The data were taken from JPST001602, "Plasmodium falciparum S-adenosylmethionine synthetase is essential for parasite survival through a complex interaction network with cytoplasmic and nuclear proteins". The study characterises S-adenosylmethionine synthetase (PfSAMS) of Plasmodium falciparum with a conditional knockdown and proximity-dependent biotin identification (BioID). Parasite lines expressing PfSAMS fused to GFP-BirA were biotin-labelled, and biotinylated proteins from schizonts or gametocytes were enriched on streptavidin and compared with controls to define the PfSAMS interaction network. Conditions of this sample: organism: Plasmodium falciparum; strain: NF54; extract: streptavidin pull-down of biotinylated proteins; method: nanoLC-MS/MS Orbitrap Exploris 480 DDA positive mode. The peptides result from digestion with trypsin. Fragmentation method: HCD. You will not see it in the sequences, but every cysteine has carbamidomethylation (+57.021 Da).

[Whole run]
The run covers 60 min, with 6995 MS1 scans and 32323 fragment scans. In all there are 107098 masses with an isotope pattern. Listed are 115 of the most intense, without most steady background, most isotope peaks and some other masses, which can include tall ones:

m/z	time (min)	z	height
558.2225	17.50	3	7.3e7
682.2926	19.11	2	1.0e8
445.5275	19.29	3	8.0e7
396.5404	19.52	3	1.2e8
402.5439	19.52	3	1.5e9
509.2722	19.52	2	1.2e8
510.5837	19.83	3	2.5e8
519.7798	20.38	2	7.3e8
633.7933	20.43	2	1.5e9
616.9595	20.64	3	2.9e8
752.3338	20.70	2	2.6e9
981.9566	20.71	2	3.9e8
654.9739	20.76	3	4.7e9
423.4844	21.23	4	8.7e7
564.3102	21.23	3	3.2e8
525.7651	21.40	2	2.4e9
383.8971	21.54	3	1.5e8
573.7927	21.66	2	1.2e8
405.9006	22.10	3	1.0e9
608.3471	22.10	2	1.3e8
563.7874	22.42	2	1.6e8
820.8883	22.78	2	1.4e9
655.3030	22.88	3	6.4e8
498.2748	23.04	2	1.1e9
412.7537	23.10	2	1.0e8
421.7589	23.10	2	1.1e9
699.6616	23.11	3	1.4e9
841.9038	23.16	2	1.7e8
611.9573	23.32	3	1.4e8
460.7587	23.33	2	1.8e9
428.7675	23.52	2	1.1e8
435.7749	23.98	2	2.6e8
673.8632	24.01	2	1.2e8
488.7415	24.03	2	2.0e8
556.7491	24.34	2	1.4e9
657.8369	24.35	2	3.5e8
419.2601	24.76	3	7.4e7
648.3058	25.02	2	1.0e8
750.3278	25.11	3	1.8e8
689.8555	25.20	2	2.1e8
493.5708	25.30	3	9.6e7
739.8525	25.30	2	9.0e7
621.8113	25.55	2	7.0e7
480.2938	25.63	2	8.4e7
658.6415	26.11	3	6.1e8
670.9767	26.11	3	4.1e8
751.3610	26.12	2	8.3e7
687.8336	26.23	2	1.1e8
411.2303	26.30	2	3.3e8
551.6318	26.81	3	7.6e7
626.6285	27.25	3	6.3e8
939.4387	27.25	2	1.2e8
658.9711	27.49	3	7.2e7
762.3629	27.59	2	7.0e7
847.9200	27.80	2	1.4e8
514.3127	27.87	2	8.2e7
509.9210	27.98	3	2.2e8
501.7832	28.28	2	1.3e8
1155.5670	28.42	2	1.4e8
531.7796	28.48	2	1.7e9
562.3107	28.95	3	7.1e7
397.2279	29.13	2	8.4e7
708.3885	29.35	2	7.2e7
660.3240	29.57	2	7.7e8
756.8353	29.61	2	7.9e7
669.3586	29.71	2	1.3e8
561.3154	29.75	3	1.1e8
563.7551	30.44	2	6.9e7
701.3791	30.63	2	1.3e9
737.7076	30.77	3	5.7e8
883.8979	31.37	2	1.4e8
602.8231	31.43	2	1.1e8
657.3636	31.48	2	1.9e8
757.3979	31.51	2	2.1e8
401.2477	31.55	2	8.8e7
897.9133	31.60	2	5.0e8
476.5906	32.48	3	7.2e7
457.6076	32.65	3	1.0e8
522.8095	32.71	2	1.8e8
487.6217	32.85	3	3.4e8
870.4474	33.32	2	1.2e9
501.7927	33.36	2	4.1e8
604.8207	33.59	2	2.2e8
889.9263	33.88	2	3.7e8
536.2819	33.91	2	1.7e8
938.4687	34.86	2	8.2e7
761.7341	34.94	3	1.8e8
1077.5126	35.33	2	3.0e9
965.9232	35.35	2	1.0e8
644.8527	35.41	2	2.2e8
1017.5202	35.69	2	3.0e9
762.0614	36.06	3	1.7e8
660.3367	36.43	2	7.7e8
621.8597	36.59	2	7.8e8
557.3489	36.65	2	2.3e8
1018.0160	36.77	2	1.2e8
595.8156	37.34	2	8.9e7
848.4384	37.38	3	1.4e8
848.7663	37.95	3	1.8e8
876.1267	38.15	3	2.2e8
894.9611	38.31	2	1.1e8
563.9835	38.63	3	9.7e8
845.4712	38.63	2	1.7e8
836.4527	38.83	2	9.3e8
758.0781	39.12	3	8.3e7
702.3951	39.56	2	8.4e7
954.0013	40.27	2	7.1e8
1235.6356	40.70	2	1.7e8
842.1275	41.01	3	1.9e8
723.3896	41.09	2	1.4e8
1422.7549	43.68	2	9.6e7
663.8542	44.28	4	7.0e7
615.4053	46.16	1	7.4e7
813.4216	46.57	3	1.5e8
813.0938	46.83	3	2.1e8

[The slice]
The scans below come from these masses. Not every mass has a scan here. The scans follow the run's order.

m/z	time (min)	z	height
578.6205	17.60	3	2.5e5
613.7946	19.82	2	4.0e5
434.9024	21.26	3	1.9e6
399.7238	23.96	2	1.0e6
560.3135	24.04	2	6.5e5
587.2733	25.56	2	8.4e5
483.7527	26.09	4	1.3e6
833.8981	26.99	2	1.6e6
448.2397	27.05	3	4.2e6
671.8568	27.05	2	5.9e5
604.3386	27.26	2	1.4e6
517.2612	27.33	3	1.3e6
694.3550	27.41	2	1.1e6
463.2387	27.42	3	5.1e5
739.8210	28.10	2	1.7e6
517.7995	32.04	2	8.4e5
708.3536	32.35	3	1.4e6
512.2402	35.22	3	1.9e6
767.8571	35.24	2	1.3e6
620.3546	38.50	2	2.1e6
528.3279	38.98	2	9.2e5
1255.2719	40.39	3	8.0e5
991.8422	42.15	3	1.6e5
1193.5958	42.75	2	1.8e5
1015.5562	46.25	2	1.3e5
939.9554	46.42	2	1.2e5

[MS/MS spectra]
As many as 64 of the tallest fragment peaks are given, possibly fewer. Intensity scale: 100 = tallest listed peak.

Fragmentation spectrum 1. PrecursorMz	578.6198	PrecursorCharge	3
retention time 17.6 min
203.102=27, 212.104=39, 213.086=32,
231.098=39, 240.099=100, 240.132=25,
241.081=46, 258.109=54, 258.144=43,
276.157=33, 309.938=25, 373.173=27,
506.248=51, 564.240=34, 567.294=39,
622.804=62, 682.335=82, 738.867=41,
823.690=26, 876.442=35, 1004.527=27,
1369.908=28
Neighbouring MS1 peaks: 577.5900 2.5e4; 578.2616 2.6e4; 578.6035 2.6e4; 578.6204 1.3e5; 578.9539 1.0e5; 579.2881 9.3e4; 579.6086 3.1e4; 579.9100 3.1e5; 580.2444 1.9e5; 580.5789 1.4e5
Fragment matches: 276.157: y(2) +EK | 203.102: y(3)^2 +E | 506.248: y(4) +T | 876.442: y(7) +EQI | 1004.527: y(8) +K | 567.294: y(9)^2 +E | 682.335: y(11)^2 +TE | 738.867: y(12)^2 +I | 258.109: b(2) +EQ | 258.144: y(2)-H2O | 622.804: y(10)-H2O^2 | 240.099: b(2)-H2O | 241.081: b(2)-NH3 | 213.086: TE-H2O internal | 231.098: TE internal
Peptide matches:
1) EQITEEKEQITEEK 99%

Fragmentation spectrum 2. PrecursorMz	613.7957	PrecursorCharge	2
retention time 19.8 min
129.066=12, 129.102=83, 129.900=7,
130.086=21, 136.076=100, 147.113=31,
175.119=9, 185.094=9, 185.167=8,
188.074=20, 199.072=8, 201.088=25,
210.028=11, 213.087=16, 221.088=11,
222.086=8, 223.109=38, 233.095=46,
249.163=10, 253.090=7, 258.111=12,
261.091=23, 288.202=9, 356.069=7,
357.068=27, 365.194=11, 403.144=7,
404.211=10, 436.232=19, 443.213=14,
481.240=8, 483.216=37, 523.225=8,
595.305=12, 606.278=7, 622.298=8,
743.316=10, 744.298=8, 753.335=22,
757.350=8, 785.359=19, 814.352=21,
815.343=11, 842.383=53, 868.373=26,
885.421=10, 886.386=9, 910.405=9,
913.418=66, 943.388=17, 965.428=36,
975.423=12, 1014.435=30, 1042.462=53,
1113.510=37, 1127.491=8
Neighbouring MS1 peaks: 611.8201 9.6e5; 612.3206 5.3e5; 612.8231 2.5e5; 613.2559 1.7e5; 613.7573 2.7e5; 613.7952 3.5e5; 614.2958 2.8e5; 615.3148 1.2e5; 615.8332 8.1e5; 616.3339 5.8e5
Fragment matches: no ion series assigned
Peptide matches: not identified

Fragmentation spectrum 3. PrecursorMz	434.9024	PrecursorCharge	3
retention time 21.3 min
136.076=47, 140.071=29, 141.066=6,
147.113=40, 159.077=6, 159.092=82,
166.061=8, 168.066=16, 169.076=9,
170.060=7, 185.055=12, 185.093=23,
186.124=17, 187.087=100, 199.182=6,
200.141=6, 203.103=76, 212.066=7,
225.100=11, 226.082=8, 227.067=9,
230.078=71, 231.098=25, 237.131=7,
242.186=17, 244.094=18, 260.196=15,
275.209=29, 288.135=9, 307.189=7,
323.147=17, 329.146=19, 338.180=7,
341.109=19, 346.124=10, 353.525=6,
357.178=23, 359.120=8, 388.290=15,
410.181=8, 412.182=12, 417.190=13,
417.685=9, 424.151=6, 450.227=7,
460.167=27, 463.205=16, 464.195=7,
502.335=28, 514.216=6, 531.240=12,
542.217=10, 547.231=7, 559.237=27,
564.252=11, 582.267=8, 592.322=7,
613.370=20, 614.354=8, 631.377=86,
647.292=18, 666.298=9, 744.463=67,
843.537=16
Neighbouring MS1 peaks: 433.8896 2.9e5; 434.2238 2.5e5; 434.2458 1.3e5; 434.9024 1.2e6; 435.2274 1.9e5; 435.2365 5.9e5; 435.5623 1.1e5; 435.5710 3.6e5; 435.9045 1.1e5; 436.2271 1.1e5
Fragment matches: 147.113: y(1) +K | 275.209: y(2) +K | 388.290: y(3) +L | 502.335: y(4) +N | 631.377: y(5) +E | 744.463: y(6) +I | 843.537: y(7) +V | 231.098: b(2) +TE | 346.124: b(3) +D | 460.167: b(4) +N | 559.237: b(5) +V | 613.370: y(5)-H2O | 614.354: y(5)-NH3 | 307.189: y(5)-H2O^2 | 592.322: y(10)-H2O^2 | 542.217: b(5)-NH3 | 203.103: a(2) | 531.240: a(5) | 329.146: DNV internal | 341.109: EDN-H2O internal | 357.178: IEN internal | 359.120: EDN internal
Peptide matches:
1) TEDNVIENLKK 99%

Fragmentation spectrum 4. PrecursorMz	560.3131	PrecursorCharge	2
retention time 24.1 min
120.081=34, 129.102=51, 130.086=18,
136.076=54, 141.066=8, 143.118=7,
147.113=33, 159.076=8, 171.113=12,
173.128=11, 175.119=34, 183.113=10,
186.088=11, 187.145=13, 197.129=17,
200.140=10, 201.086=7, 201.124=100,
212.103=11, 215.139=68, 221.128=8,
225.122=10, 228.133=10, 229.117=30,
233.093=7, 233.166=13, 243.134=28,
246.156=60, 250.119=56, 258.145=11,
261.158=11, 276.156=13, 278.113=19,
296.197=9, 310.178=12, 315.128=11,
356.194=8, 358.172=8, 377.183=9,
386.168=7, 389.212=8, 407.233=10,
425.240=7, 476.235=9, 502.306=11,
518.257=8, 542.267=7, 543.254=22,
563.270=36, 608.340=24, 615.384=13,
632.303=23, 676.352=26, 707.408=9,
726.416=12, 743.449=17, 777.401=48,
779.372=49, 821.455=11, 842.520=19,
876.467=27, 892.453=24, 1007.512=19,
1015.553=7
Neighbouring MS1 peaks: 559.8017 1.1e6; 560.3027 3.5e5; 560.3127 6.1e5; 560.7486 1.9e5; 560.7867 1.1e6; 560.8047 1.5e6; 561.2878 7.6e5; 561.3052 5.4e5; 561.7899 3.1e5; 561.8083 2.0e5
Fragment matches: 147.113: y(1) +K | 502.306: y(4) +NQL | 615.384: y(5) +I | 743.449: y(6) +Q | 842.520: y(7) +V | 278.113: b(2) +NY | 377.183: b(3) +V | 129.102: y(1)-H2O | 130.086: y(1)-NH3 | 726.416: y(6)-NH3 | 250.119: a(2) | 136.076: imm Y
Peptide matches:
1) NYVQINQLK 99%
Another precursor seems to contribute: ELVTLSAEEK, 2+, precursor 559.80. Ions: 243.134: b(2) | 276.156: y(2) | 476.235: y(4) | 563.270: y(5) | 676.352: y(6) | 777.401: y(7) | 876.467: y(8)

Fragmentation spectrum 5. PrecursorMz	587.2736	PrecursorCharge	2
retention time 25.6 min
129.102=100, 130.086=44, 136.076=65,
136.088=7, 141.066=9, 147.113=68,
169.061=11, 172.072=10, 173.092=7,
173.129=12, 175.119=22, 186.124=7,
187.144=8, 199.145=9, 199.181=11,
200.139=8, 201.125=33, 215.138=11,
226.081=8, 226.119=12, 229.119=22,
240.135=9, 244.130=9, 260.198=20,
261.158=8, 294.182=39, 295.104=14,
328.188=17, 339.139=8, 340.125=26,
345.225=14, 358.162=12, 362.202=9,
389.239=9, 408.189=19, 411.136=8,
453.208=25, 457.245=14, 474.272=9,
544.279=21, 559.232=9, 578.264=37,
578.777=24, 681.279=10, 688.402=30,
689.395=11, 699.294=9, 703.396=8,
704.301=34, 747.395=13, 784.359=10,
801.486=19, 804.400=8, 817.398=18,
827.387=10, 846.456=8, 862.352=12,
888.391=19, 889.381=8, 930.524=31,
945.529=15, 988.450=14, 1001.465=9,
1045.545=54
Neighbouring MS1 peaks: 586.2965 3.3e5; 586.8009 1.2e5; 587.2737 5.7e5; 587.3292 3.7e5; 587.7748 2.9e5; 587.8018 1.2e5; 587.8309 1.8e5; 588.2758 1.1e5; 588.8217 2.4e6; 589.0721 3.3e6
Fragment matches: 147.113: y(1) +K | 294.182: y(2) +F | 457.245: y(3) +Y | 544.279: y(4) +S | 704.301: y(5) +C | 817.398: y(6) +I | 988.450: y(8) +GN | 129.102: y(1)-H2O | 130.086: y(1)-NH3 | 169.061: b(2)-NH3 | 226.081: b(3)-NH3 | 339.139: b(4)-H2O | 340.125: b(4)-NH3 | 453.208: b(5)-NH3 | 699.294: b(7)-H2O | 862.352: b(8)-H2O | 578.264: precursor-H2O^2 | 411.136: CSY internal | 136.076: imm Y
Peptide matches:
1) QGGNICSYFK 99%
Another precursor seems to contribute: VEEIIIDGTGK, 2+, precursor 587.32. Ions: 229.119: b(2) | 358.162: b(3) | 362.202: y(4) | 703.396: y(7) | 945.529: y(9)

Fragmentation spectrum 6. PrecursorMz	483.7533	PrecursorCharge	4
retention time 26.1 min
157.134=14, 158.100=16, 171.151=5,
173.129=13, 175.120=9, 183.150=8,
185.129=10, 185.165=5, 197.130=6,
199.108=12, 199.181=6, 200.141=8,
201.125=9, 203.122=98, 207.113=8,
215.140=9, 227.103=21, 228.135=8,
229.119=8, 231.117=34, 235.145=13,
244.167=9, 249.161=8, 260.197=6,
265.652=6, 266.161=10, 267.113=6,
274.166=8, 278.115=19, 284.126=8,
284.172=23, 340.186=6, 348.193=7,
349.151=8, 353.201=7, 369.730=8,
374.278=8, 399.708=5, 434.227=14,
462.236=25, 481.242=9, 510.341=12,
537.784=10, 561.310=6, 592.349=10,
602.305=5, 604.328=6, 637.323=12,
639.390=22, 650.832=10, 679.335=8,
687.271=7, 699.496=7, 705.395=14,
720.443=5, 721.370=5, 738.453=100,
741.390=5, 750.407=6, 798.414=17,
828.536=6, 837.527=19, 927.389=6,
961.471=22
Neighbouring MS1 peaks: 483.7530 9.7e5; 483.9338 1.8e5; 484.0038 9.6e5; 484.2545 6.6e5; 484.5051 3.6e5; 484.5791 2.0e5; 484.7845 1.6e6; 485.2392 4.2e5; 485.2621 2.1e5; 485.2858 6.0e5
Fragment matches: 374.278: y(3) +VKK | 604.328: y(5) +DD | 741.390: y(6) +H | 798.414: y(7) +G | 399.708: y(7)^2 | 961.471: y(8) +Y | 481.242: y(8)^2 | 537.784: y(9)^2 +I | 602.305: y(10)^2 +E | 650.832: y(11)^2 +P | 434.227: y(11)^3 | 679.335: y(12)^2 +G | 185.129: b(2) +LA | 348.193: b(3) +Y | 462.236: b(4) +N | 157.134: a(2) | 284.126: GPE internal | 340.186: PEI internal | 349.151: AYN internal
Peptide matches:
1) LAYNIGPEIYGHDDVKK 99%

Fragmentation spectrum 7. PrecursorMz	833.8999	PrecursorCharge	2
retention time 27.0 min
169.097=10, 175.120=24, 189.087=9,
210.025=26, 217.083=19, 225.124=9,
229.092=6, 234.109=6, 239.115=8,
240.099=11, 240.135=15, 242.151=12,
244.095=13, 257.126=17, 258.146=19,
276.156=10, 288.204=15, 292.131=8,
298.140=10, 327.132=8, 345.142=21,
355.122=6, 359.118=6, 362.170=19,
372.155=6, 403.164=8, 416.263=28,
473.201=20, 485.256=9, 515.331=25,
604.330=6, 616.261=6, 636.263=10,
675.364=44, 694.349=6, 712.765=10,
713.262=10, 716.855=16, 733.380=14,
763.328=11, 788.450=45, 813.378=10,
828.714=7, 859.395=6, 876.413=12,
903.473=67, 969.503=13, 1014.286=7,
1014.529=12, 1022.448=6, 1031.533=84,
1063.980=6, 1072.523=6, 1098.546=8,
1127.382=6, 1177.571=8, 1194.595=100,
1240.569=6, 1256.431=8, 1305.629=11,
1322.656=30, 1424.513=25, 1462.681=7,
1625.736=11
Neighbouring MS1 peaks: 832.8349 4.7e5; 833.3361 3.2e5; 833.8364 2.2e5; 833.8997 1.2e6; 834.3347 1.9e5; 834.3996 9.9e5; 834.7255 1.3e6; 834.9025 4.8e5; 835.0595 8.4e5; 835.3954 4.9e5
Fragment matches: 175.120: y(1) +R | 288.204: y(2) +L | 416.263: y(3) +Q | 515.331: y(4) +V | 675.364: y(5) +C | 788.450: y(6) +L | 903.473: y(7) +D | 1031.533: y(8) +Q | 1194.595: y(9) +Y | 1322.656: y(10) +Q | 217.083: b(2) +TD | 345.142: b(3) +Q | 473.201: b(4) +Q | 636.263: b(5) +Y | 1177.571: y(9)-NH3 | 1305.629: y(10)-NH3 | 716.855: y(11)-H2O^2 | 327.132: b(3)-H2O | 189.087: a(2) | 242.151: QL internal | 244.095: DQ internal | 257.126: QQ internal | 292.131: QY internal | 372.155: DQQ internal
Peptide matches:
1) TDQQYQDLCVQLR 99%
Another precursor seems to contribute: KEDENFIYSNYEHVETQVEK, 3+, precursor 834.39. Ions: 258.146: b(2) | 276.156: y(2) | 604.330: y(5) | 616.261: b(5) | 733.380: y(6) | 763.328: b(6) | 876.413: b(7) | 969.503: y(8) | 1098.546: y(9) | 1462.681: y(12)

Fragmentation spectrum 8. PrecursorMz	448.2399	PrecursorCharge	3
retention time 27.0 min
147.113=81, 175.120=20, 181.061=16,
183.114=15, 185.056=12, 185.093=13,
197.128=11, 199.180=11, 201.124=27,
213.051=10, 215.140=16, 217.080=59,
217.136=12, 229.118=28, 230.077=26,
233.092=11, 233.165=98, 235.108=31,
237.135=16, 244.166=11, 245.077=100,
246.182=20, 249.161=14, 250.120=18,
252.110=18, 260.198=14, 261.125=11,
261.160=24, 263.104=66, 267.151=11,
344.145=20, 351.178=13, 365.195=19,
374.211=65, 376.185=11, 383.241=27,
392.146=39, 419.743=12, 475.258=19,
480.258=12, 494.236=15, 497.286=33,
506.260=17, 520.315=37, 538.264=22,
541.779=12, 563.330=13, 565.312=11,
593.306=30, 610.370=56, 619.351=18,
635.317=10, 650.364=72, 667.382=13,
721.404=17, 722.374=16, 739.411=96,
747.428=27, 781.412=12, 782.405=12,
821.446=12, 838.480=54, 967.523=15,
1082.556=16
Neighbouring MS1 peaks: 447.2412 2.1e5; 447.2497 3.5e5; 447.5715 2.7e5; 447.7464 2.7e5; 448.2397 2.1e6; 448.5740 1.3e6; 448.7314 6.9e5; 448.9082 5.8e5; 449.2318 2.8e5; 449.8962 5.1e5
Fragment matches: 147.113: y(1) +K | 246.182: y(2) +V | 383.241: y(3) +H | 497.286: y(4) +N | 610.370: y(5) +L | 739.411: y(6) +E | 838.480: y(7) +V | 419.743: y(7)^2 | 967.523: y(8) +E | 1082.556: y(9) +D | 541.779: y(9)^2 | 261.160: b(2) +LF | 376.185: b(3) +D | 480.258: y(4)-NH3 | 721.404: y(6)-H2O | 821.446: y(7)-NH3 | 475.258: y(8)-H2O^2 | 233.165: a(2) | 344.145: DEV internal | 351.178: NHV internal | 365.195: LNH internal | 392.146: FDE internal | 494.236: ELNH internal
Peptide matches:
1) LFDEVELNHVK 99%

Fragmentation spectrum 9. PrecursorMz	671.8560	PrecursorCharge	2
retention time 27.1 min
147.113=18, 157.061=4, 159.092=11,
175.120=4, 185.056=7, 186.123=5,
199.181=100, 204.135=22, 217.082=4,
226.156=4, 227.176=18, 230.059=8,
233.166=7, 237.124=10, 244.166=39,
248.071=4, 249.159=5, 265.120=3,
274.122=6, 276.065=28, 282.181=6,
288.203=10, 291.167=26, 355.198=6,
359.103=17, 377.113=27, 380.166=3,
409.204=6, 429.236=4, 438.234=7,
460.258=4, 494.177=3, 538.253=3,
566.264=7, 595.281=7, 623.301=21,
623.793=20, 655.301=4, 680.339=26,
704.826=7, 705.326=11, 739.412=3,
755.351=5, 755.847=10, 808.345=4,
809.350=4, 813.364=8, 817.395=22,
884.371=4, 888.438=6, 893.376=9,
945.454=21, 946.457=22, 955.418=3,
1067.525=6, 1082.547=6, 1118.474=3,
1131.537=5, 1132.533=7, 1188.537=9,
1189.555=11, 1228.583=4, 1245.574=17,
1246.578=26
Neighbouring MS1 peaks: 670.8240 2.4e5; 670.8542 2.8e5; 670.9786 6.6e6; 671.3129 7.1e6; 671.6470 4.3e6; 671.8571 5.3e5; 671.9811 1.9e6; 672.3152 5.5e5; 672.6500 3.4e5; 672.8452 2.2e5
Same neutral mass as scan 8, in a different charge state and at about the same time. Shared peaks include that scan's y(1), y(6) and y(9).
Fragment matches: 147.113: y(1) +K | 739.412: y(6) | 1082.547: y(9) +DEV | 233.166: a(2)
Peptide matches:
1) LFDEVELNHVK 90%
Another precursor seems to contribute: IICDTYGGWGAHGGGAFSGK, 3+, precursor 670.98. Ions: 204.135: y(2) | 227.176: b(2) | 291.167: y(3) | 438.234: y(4) | 680.339: y(8) | 817.395: y(9) | 888.438: y(10) | 945.454: y(11) | 1131.537: y(12) | 1245.574: y(14)

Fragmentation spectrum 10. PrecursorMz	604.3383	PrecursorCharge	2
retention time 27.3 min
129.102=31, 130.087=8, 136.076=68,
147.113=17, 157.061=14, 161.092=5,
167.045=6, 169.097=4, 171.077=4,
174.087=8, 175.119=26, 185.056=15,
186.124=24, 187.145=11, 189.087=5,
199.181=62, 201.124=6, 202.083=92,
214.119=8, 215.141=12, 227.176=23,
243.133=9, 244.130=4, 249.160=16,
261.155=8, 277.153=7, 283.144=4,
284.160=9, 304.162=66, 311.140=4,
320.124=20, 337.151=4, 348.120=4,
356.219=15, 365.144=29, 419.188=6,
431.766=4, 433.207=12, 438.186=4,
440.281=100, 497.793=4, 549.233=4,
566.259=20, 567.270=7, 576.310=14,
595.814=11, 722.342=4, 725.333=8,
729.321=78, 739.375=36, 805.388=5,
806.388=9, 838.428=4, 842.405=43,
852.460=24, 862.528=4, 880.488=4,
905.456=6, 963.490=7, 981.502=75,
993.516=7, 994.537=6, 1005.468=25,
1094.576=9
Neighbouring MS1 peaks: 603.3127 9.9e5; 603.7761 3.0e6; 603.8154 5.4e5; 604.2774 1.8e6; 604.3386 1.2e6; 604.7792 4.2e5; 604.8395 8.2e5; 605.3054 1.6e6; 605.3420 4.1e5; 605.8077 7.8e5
Fragment matches: 175.119: y(1) +R | 576.310: y(5) | 739.375: y(6) +Y | 852.460: y(7) +I | 981.502: y(8) +E | 227.176: b(2) +II | 356.219: b(3) +E | 722.342: y(6)-NH3 | 963.490: y(8)-H2O | 199.181: a(2) | 365.144: YSN internal | 136.076: imm Y
Peptide matches:
1) IIEIYSNVTR 99%

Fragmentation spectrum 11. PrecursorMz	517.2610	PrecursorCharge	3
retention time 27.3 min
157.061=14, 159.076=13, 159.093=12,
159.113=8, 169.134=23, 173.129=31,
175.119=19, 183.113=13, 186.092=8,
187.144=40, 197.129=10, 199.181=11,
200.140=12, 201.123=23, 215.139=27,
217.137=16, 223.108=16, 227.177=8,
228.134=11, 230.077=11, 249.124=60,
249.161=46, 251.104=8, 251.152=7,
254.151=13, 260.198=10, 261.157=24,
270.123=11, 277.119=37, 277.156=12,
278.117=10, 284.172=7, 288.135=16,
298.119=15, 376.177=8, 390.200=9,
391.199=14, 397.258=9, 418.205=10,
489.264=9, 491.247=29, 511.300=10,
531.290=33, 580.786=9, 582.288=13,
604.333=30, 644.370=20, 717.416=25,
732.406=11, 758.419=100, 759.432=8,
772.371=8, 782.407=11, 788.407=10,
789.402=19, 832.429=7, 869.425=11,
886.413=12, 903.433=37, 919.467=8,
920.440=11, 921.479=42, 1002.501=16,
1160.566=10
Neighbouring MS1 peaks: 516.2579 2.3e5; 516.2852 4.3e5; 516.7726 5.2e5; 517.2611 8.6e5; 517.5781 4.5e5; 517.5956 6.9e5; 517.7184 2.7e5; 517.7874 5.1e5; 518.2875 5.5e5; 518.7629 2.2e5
Fragment matches: 260.198: y(2) +LK | 397.258: y(3) +H | 511.300: y(4) +N | 788.407: y(6) +NY | 903.433: y(7) +D | 1002.501: y(8) +V | 1160.566: y(10) +SA | 580.786: y(10)^2 | 277.119: b(2) +FE | 390.200: b(3) +I | 886.413: y(7)-NH3 | 249.124: a(2)
Peptide matches:
1) FEISAVDNYNHLK 99%

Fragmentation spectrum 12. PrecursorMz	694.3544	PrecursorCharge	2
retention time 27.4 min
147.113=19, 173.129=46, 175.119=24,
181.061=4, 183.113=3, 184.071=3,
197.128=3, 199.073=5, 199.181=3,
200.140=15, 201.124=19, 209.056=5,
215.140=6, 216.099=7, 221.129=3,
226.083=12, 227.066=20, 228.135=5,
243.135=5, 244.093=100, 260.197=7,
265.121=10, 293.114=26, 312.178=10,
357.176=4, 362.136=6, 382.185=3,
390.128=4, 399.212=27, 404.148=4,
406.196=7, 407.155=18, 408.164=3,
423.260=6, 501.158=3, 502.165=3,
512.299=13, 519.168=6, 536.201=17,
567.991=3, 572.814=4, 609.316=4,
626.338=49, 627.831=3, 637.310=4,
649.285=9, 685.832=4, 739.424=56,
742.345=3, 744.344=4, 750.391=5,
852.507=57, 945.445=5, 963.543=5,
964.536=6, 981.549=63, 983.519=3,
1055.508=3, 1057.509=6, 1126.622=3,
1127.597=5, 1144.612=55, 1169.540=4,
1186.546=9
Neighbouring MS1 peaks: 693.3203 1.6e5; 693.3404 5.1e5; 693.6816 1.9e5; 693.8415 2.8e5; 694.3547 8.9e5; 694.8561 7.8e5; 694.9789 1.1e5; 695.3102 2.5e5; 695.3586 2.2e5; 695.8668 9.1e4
Fragment matches: 175.119: y(1) +R | 312.178: y(2) +H | 399.212: y(3) +S | 512.299: y(4) +I | 626.338: y(5) +N | 739.424: y(6) +L | 852.507: y(7) +L | 981.549: y(8) +E | 1144.612: y(9) +Y | 572.814: y(9)^2 | 244.093: b(2) +DQ | 407.155: b(3) +Y | 536.201: b(4) +E | 649.285: b(5) +L | 382.185: y(3)-NH3 | 609.316: y(5)-NH3 | 963.543: y(8)-H2O | 964.536: y(8)-NH3 | 1127.597: y(9)-NH3 | 627.831: y(10)-H2O^2 | 226.083: b(2)-H2O | 227.066: b(2)-NH3 | 390.128: b(3)-NH3 | 519.168: b(4)-NH3 | 216.099: a(2) | 685.832: precursor-NH3^2 | 173.129: IS-CO internal | 183.113: IS-H2O internal | 200.140: LN-CO internal | 201.124: IS internal | 215.140: EL-CO internal | 228.135: LN internal | 243.135: EL internal | 265.121: YE-CO internal | 293.114: YE internal | 406.196: YEL internal
Peptide matches:
1) DQYELLNISHR 99%

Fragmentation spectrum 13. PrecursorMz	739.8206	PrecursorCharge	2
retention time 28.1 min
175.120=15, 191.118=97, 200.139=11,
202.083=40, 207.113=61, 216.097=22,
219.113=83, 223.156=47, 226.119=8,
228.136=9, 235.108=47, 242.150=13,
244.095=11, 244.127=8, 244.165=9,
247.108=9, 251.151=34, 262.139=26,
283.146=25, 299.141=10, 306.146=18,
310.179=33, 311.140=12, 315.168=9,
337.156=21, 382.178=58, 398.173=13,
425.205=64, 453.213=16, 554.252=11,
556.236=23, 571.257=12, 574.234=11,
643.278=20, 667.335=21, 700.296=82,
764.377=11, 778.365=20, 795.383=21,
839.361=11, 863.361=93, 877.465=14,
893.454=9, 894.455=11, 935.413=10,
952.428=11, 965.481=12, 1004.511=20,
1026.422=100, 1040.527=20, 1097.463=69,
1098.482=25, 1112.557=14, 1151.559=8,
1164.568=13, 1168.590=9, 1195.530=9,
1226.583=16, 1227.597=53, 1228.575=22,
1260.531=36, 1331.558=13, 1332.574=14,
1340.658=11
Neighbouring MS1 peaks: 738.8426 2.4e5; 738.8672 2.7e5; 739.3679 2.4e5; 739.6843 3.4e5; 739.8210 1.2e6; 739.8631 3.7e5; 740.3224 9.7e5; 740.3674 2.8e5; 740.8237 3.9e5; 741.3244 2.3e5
Fragment matches: 262.139: y(2) +DK | 425.205: y(3) +Y | 556.236: y(4) +M | 643.278: y(5) +S | 700.296: y(6) +G | 863.361: y(7) +Y | 1026.422: y(8) +Y | 1097.463: y(9) +A | 1260.531: y(10) +Y | 1331.558: y(11) +A | 219.113: b(2) +FA | 382.178: b(3) +Y | 453.213: b(4) +A | 244.127: y(2)-H2O | 191.118: a(2) | 207.113: AY-CO internal | 235.108: AY internal | 306.146: AYA internal | 398.173: YAY internal
Peptide matches:
1) FAYAYYGSMYDK 99%
Another precursor seems to contribute: TNEDEHLLNENIQIEDYK, 3+, precursor 739.68. Ions: 216.097: b(2) | 310.179: y(2) | 667.335: y(5) | 795.383: y(6) | 1151.559: y(9) | 1195.530: b(10)

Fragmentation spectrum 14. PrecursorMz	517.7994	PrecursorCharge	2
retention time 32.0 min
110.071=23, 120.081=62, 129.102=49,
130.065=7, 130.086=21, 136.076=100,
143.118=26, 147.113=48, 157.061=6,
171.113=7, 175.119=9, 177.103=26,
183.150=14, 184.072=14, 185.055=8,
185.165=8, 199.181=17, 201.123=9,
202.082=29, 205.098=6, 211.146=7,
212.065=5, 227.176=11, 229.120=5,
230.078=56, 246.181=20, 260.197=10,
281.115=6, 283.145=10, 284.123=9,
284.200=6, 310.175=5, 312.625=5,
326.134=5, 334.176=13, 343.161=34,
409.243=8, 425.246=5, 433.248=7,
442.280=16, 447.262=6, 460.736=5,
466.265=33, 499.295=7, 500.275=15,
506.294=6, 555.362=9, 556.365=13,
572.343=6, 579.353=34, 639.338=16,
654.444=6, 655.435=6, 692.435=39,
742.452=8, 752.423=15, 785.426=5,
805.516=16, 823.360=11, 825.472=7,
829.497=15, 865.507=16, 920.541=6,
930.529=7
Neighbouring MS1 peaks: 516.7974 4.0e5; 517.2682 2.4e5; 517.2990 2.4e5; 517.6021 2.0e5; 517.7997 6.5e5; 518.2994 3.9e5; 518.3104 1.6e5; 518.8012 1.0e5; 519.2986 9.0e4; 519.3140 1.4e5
Fragment matches: 147.113: y(1) +K | 246.181: y(2) +V | 409.243: y(3) +Y | 466.265: y(4) +G | 579.353: y(5) +L | 692.435: y(6) +L | 805.516: y(7) +L | 920.541: y(8) +D | 230.078: b(2) +ND | 343.161: b(3) +L | 129.102: y(1)-H2O | 130.086: y(1)-NH3 | 212.065: b(2)-H2O | 326.134: b(3)-NH3 | 202.082: a(2) | 143.118: LG-CO internal | 171.113: LG internal | 199.181: LL-CO internal | 201.123: DL-CO internal | 227.176: LL internal | 229.120: DL internal | 334.176: LGY internal | 447.262: LLGY internal | 136.076: imm Y
Peptide matches:
1) NDLLLGYVK 99%

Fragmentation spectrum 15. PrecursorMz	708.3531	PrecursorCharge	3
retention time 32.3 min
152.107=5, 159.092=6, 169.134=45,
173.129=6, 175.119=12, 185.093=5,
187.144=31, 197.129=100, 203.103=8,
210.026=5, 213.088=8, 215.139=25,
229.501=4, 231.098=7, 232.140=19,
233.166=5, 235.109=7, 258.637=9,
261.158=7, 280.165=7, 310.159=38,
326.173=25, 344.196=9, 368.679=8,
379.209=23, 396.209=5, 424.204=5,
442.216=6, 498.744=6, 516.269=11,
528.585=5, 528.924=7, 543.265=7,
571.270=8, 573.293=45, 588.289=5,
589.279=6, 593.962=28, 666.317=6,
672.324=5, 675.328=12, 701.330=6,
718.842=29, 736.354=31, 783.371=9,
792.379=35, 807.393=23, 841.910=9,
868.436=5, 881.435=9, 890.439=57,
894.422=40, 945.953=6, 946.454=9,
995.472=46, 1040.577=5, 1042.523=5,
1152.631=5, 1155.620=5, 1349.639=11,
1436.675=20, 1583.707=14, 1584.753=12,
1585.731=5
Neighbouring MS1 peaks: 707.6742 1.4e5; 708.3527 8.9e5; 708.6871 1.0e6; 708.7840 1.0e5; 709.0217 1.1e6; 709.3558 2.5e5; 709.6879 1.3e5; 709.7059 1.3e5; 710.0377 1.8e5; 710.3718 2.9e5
Fragment matches: 175.119: y(1) +R | 232.140: y(2) +G | 379.209: y(3) +F | 516.269: y(4) +H | 258.637: y(4)^2 | 573.293: y(5) +G | 736.354: y(6) +Y | 368.679: y(6)^2 | 807.393: y(7) +A | 894.422: y(8) +S | 995.472: y(9) +T | 1349.639: y(10) +K[Biotin] | 675.328: y(10)^2 | 1436.675: y(11) +S | 718.842: y(11)^2 | 792.379: y(12)^2 +F | 841.910: y(13)^2 +V | 890.439: y(14)^2 +P | 593.962: y(14)^3 | 215.139: b(2) +LT | 946.454: b(15)^2 | 666.317: y(10)-H2O^2 | 783.371: y(12)-H2O^2 | 881.435: y(14)-H2O^2 | 945.953: y(15)-H2O^2 | 197.129: b(2)-H2O | 326.173: b(3)-H2O | 187.144: a(2) | 203.103: TE-CO internal | 213.088: TE-H2O internal | 231.098: TE internal | 235.109: FS internal | 344.196: PVF internal | 424.204: SK[Biotin]-H2O internal | 442.216: SK[Biotin] internal | 571.270: FSK[Biotin]-H2O internal | 589.279: FSK[Biotin] internal
Peptide matches:
1) LTEPVFSK[Biotin]TSAYGHFGR 90%

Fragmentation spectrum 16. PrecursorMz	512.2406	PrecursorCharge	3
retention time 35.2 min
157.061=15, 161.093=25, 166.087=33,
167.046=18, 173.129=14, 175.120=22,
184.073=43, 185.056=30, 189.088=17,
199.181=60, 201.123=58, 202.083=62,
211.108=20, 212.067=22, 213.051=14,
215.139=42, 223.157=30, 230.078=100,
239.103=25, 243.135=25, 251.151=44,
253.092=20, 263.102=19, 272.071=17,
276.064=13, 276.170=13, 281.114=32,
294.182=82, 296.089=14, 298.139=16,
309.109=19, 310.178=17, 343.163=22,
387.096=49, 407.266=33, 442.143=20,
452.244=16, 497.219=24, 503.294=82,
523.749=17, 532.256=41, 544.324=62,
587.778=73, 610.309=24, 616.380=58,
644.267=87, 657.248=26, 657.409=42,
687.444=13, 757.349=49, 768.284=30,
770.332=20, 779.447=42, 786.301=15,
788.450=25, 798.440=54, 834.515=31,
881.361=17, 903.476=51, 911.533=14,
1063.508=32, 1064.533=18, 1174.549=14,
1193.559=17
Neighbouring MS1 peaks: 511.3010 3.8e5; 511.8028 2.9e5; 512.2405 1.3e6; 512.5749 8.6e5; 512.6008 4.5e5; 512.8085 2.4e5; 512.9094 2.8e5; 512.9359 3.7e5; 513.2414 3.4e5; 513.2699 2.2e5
Fragment matches: 294.182: y(2) +FK | 407.266: y(3) +I | 544.324: y(4) +H | 657.409: y(5) +L | 788.450: y(6) +M | 903.476: y(7) +D | 452.244: y(7)^2 | 1063.508: y(8) +C | 532.256: y(8)^2 | 230.078: b(2) +ND | 343.163: b(3) +I | 276.170: y(2)-H2O | 523.749: y(8)-NH3^2 | 1174.549: y(9)-H2O | 587.778: y(9)-H2O^2 | 212.067: b(2)-H2O | 213.051: b(2)-NH3 | 202.083: a(2) | 497.219: DMLH internal
Peptide matches:
1) NDIECDMLHIFK 99%
Another precursor seems to contribute: HDYLDIYLTNLR, 3+, precursor 512.60. Ions: 175.120: y(1) | 253.092: b(2) | 503.294: y(4) | 616.380: y(5) | 644.267: b(5) | 757.349: b(6) | 779.447: y(6)

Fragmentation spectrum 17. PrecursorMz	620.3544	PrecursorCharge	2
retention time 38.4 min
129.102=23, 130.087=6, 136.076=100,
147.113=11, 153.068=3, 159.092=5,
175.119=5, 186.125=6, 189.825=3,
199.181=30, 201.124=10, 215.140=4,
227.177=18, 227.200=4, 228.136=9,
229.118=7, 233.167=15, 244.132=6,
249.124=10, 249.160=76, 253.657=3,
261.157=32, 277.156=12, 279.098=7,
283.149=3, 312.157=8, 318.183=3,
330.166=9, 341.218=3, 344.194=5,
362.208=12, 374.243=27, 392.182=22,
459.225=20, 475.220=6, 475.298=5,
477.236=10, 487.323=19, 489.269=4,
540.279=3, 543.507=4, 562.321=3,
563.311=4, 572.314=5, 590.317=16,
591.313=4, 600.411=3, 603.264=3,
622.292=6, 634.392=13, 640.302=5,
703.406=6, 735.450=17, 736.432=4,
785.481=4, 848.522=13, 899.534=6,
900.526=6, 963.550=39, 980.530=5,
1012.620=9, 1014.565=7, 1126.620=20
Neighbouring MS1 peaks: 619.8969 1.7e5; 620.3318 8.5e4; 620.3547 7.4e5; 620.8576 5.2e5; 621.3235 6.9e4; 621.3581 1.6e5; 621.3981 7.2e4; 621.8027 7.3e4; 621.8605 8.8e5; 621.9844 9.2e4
Fragment matches: 147.113: y(1) +K | 374.243: y(3) +NL | 487.323: y(4) +L | 600.411: y(5) +L | 244.132: b(2) +KD | 640.302: b(6) | 980.530: b(9) +LLN | 129.102: y(1)-H2O | 130.087: y(1)-NH3 | 622.292: b(6)-H2O
Peptide matches:
1) KDHTASLLNLK 65%
2) anything else 35%

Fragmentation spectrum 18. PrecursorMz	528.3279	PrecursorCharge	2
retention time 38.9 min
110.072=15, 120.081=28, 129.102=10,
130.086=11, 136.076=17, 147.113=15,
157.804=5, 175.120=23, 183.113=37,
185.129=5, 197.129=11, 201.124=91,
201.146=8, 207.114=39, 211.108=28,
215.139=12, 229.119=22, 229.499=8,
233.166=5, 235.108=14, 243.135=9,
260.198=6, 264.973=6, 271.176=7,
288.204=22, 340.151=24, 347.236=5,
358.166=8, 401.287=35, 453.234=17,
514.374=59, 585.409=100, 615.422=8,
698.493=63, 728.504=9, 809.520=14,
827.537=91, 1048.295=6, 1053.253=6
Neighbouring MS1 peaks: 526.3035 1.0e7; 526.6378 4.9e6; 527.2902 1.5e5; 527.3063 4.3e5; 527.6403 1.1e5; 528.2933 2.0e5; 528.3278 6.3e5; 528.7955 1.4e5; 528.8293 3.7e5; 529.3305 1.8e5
Fragment matches: 175.120: y(1) +R | 288.204: y(2) +L | 401.287: y(3) +L | 514.374: y(4) +L | 585.409: y(5) +A | 698.493: y(6) +L | 827.537: y(7) +E | 229.119: b(2) +EV | 358.166: b(3) +E | 271.176: y(2)-NH3 | 809.520: y(7)-H2O | 211.108: b(2)-H2O | 340.151: b(3)-H2O | 453.234: b(4)-H2O | 201.124: a(2) | 185.129: LA internal | 215.139: EL-CO internal | 243.135: EL internal
Peptide matches:
1) EVELALLLR 95%

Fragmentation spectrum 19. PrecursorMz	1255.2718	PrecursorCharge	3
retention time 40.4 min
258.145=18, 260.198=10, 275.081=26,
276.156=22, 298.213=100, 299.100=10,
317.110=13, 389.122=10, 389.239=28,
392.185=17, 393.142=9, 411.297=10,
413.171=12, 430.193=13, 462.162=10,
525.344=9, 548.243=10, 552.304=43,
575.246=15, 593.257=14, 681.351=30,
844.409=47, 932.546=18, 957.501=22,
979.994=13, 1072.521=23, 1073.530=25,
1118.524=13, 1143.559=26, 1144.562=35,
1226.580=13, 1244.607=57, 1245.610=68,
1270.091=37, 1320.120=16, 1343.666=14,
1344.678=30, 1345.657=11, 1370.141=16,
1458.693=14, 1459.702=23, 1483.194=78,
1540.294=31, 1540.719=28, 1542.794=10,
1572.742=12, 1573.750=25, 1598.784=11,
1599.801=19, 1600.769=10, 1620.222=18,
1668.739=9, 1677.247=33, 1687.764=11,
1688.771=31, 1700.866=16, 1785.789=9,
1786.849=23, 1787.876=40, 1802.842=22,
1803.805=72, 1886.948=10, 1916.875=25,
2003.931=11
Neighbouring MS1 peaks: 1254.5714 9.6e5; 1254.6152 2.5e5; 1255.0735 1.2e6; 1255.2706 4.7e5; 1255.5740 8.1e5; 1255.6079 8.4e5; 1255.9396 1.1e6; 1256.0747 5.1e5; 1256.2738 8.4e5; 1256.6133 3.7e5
Fragment matches: 260.198: y(2) +IK | 932.546: y(8) | 1118.524: y(18)^2 | 1226.580: y(20)^2 +TD | 1270.091: y(21)^2 +S | 1370.141: y(23)^2 +TV | 1483.194: y(25)^2 +PE | 1620.222: y(27)^2 +CN | 1677.247: y(28)^2 +N | 298.213: b(3) +AIL | 411.297: b(4) +I | 525.344: b(5) +N | 1668.739: y(28)-NH3^2 | 389.122: NCN internal
Peptide matches:
1) AILINCNPETVSTDYDESDRLYFDEITTEVIK 90%
Another precursor seems to contribute: IYDNSLDDNDVTADIYEYLEK, 2+, precursor 1254.57. Ions: 276.156: y(2) | 389.239: y(3) | 392.185: b(3) | 552.304: y(4) | 593.257: b(5) | 844.409: y(6) | 1072.521: y(8) | 1143.559: y(9) | 1244.607: y(10) | 1343.666: y(11) | 1458.693: y(12) | 1572.742: y(13) | 1687.764: y(14)

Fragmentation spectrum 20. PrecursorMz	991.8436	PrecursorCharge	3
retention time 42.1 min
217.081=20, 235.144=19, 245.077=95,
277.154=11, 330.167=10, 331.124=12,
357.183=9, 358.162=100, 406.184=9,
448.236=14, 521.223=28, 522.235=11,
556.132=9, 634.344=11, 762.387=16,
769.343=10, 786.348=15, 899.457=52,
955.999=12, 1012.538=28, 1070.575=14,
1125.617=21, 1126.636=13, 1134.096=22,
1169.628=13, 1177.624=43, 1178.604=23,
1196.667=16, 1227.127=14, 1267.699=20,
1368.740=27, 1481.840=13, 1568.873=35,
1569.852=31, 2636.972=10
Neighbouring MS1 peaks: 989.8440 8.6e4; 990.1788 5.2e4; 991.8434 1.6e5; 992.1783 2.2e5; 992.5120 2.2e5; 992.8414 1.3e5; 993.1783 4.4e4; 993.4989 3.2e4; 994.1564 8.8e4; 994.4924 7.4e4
Fragment matches: 448.236: y(3) +LCR | 634.344: y(5) +SV | 762.387: y(6) +Q | 899.457: y(7) +H | 1012.538: y(8) +I | 1125.617: y(9) +L | 1196.667: y(10) +A | 1267.699: y(11) +A | 1368.740: y(12) +T | 1481.840: y(13) +L | 1568.873: y(14) +S | 955.999: y(17)^2 +ENV | 1134.096: y(21)^2 | 1177.624: y(22)^2 +S | 1227.127: y(23)^2 +V | 245.077: b(2) +DE | 358.162: b(3) +I | 521.223: b(4) +Y | 217.081: a(2) | 330.167: a(3) | 277.154: IY internal | 331.124: SGAD internal
Peptide matches:
1) DEIYVSGADIENVSLTAALIHQSVLCR 99%

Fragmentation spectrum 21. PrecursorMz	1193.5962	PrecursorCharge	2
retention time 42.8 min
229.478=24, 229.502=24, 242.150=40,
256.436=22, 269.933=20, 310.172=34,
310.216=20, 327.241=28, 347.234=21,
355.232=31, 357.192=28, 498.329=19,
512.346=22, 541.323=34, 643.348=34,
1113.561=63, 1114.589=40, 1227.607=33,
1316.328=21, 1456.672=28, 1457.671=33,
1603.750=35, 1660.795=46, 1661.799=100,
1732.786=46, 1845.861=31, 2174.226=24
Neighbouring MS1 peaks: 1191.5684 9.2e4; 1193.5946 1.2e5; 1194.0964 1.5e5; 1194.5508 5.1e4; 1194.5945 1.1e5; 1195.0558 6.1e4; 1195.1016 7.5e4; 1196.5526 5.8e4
Fragment matches: 310.172: y(2) +YK | 643.348: y(5) +SFV | 1113.561: y(10) | 1227.607: y(11) +N | 1456.672: y(13) +ND | 1603.750: y(14) +F | 1732.786: y(15) +E | 1845.861: y(16) +L | 242.150: b(3) +ALG | 355.232: b(4) +L | 541.323: b(5) +W | 327.241: a(4) | 357.192: GLW internal | 1457.671: y(13)+i
Peptide matches:
1) ALGLWLEFNDNPTNASSFVYK 99%

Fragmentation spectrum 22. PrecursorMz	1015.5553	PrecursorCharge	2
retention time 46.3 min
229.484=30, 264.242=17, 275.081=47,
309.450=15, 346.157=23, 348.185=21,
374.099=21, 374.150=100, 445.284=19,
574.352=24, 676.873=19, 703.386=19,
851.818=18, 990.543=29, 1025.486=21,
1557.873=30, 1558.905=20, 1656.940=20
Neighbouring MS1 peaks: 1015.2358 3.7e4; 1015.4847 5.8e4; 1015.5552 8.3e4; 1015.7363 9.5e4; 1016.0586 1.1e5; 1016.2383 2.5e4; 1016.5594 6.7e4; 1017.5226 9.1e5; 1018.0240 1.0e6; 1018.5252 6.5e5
Fragment matches: 348.185: y(3) +NSK | 574.352: y(5) +II | 703.386: y(6) +E | 990.543: y(9) +SSI | 1557.873: y(14) | 1656.940: y(15) +V | 275.081: b(2) +CN | 374.150: b(3) +V | 346.157: a(3)
Peptide matches:
1) CNVVLNNLISSIEIINSK 90%

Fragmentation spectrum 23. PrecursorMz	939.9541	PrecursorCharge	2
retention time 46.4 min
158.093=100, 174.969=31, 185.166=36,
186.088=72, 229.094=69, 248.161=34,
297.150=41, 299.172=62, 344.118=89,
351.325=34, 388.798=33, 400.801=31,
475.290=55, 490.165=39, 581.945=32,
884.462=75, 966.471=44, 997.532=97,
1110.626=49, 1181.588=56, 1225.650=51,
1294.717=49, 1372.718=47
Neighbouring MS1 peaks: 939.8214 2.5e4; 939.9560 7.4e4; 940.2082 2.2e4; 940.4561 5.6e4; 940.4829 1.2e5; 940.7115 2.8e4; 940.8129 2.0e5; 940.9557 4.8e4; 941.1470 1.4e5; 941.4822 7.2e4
Fragment matches: 884.462: y(7) | 997.532: y(8) +I | 1110.626: y(9) +I | 1225.650: y(10) +D | 1372.718: y(11) +F | 229.094: b(2) +NN | 344.118: b(3) +D | 490.165: b(4)-NH3
Peptide matches:
1) NNDYFDIISLNEFFK 99%

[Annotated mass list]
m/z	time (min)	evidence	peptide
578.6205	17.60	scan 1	EQITEEKEQITEEK
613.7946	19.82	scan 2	unassigned
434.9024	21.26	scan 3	TEDNVIENLKK
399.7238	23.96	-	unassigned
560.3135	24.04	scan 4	NYVQINQLK
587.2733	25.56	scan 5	QGGNICSYFK
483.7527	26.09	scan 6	LAYNIGPEIYGHDDVKK
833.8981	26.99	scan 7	TDQQYQDLCVQLR
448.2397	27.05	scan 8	LFDEVELNHVK
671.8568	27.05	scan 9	LFDEVELNHVK
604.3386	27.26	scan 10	IIEIYSNVTR
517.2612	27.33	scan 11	FEISAVDNYNHLK
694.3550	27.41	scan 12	DQYELLNISHR
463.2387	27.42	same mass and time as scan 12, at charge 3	DQYELLNISHR
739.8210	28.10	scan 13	FAYAYYGSMYDK
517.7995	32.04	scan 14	NDLLLGYVK
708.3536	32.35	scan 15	LTEPVFSK[Biotin]TSAYGHFGR
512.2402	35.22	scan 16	NDIECDMLHIFK
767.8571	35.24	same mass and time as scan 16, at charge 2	NDIECDMLHIFK
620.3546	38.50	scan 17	KDHTASLLNLK (uncertain)
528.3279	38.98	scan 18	EVELALLLR
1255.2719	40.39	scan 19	AILINCNPETVSTDYDESDRLYFDEITTEVIK
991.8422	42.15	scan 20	DEIYVSGADIENVSLTAALIHQSVLCR
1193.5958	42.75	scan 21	ALGLWLEFNDNPTNASSFVYK
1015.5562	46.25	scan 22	CNVVLNNLISSIEIINSK
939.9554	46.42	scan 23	NNDYFDIISLNEFFK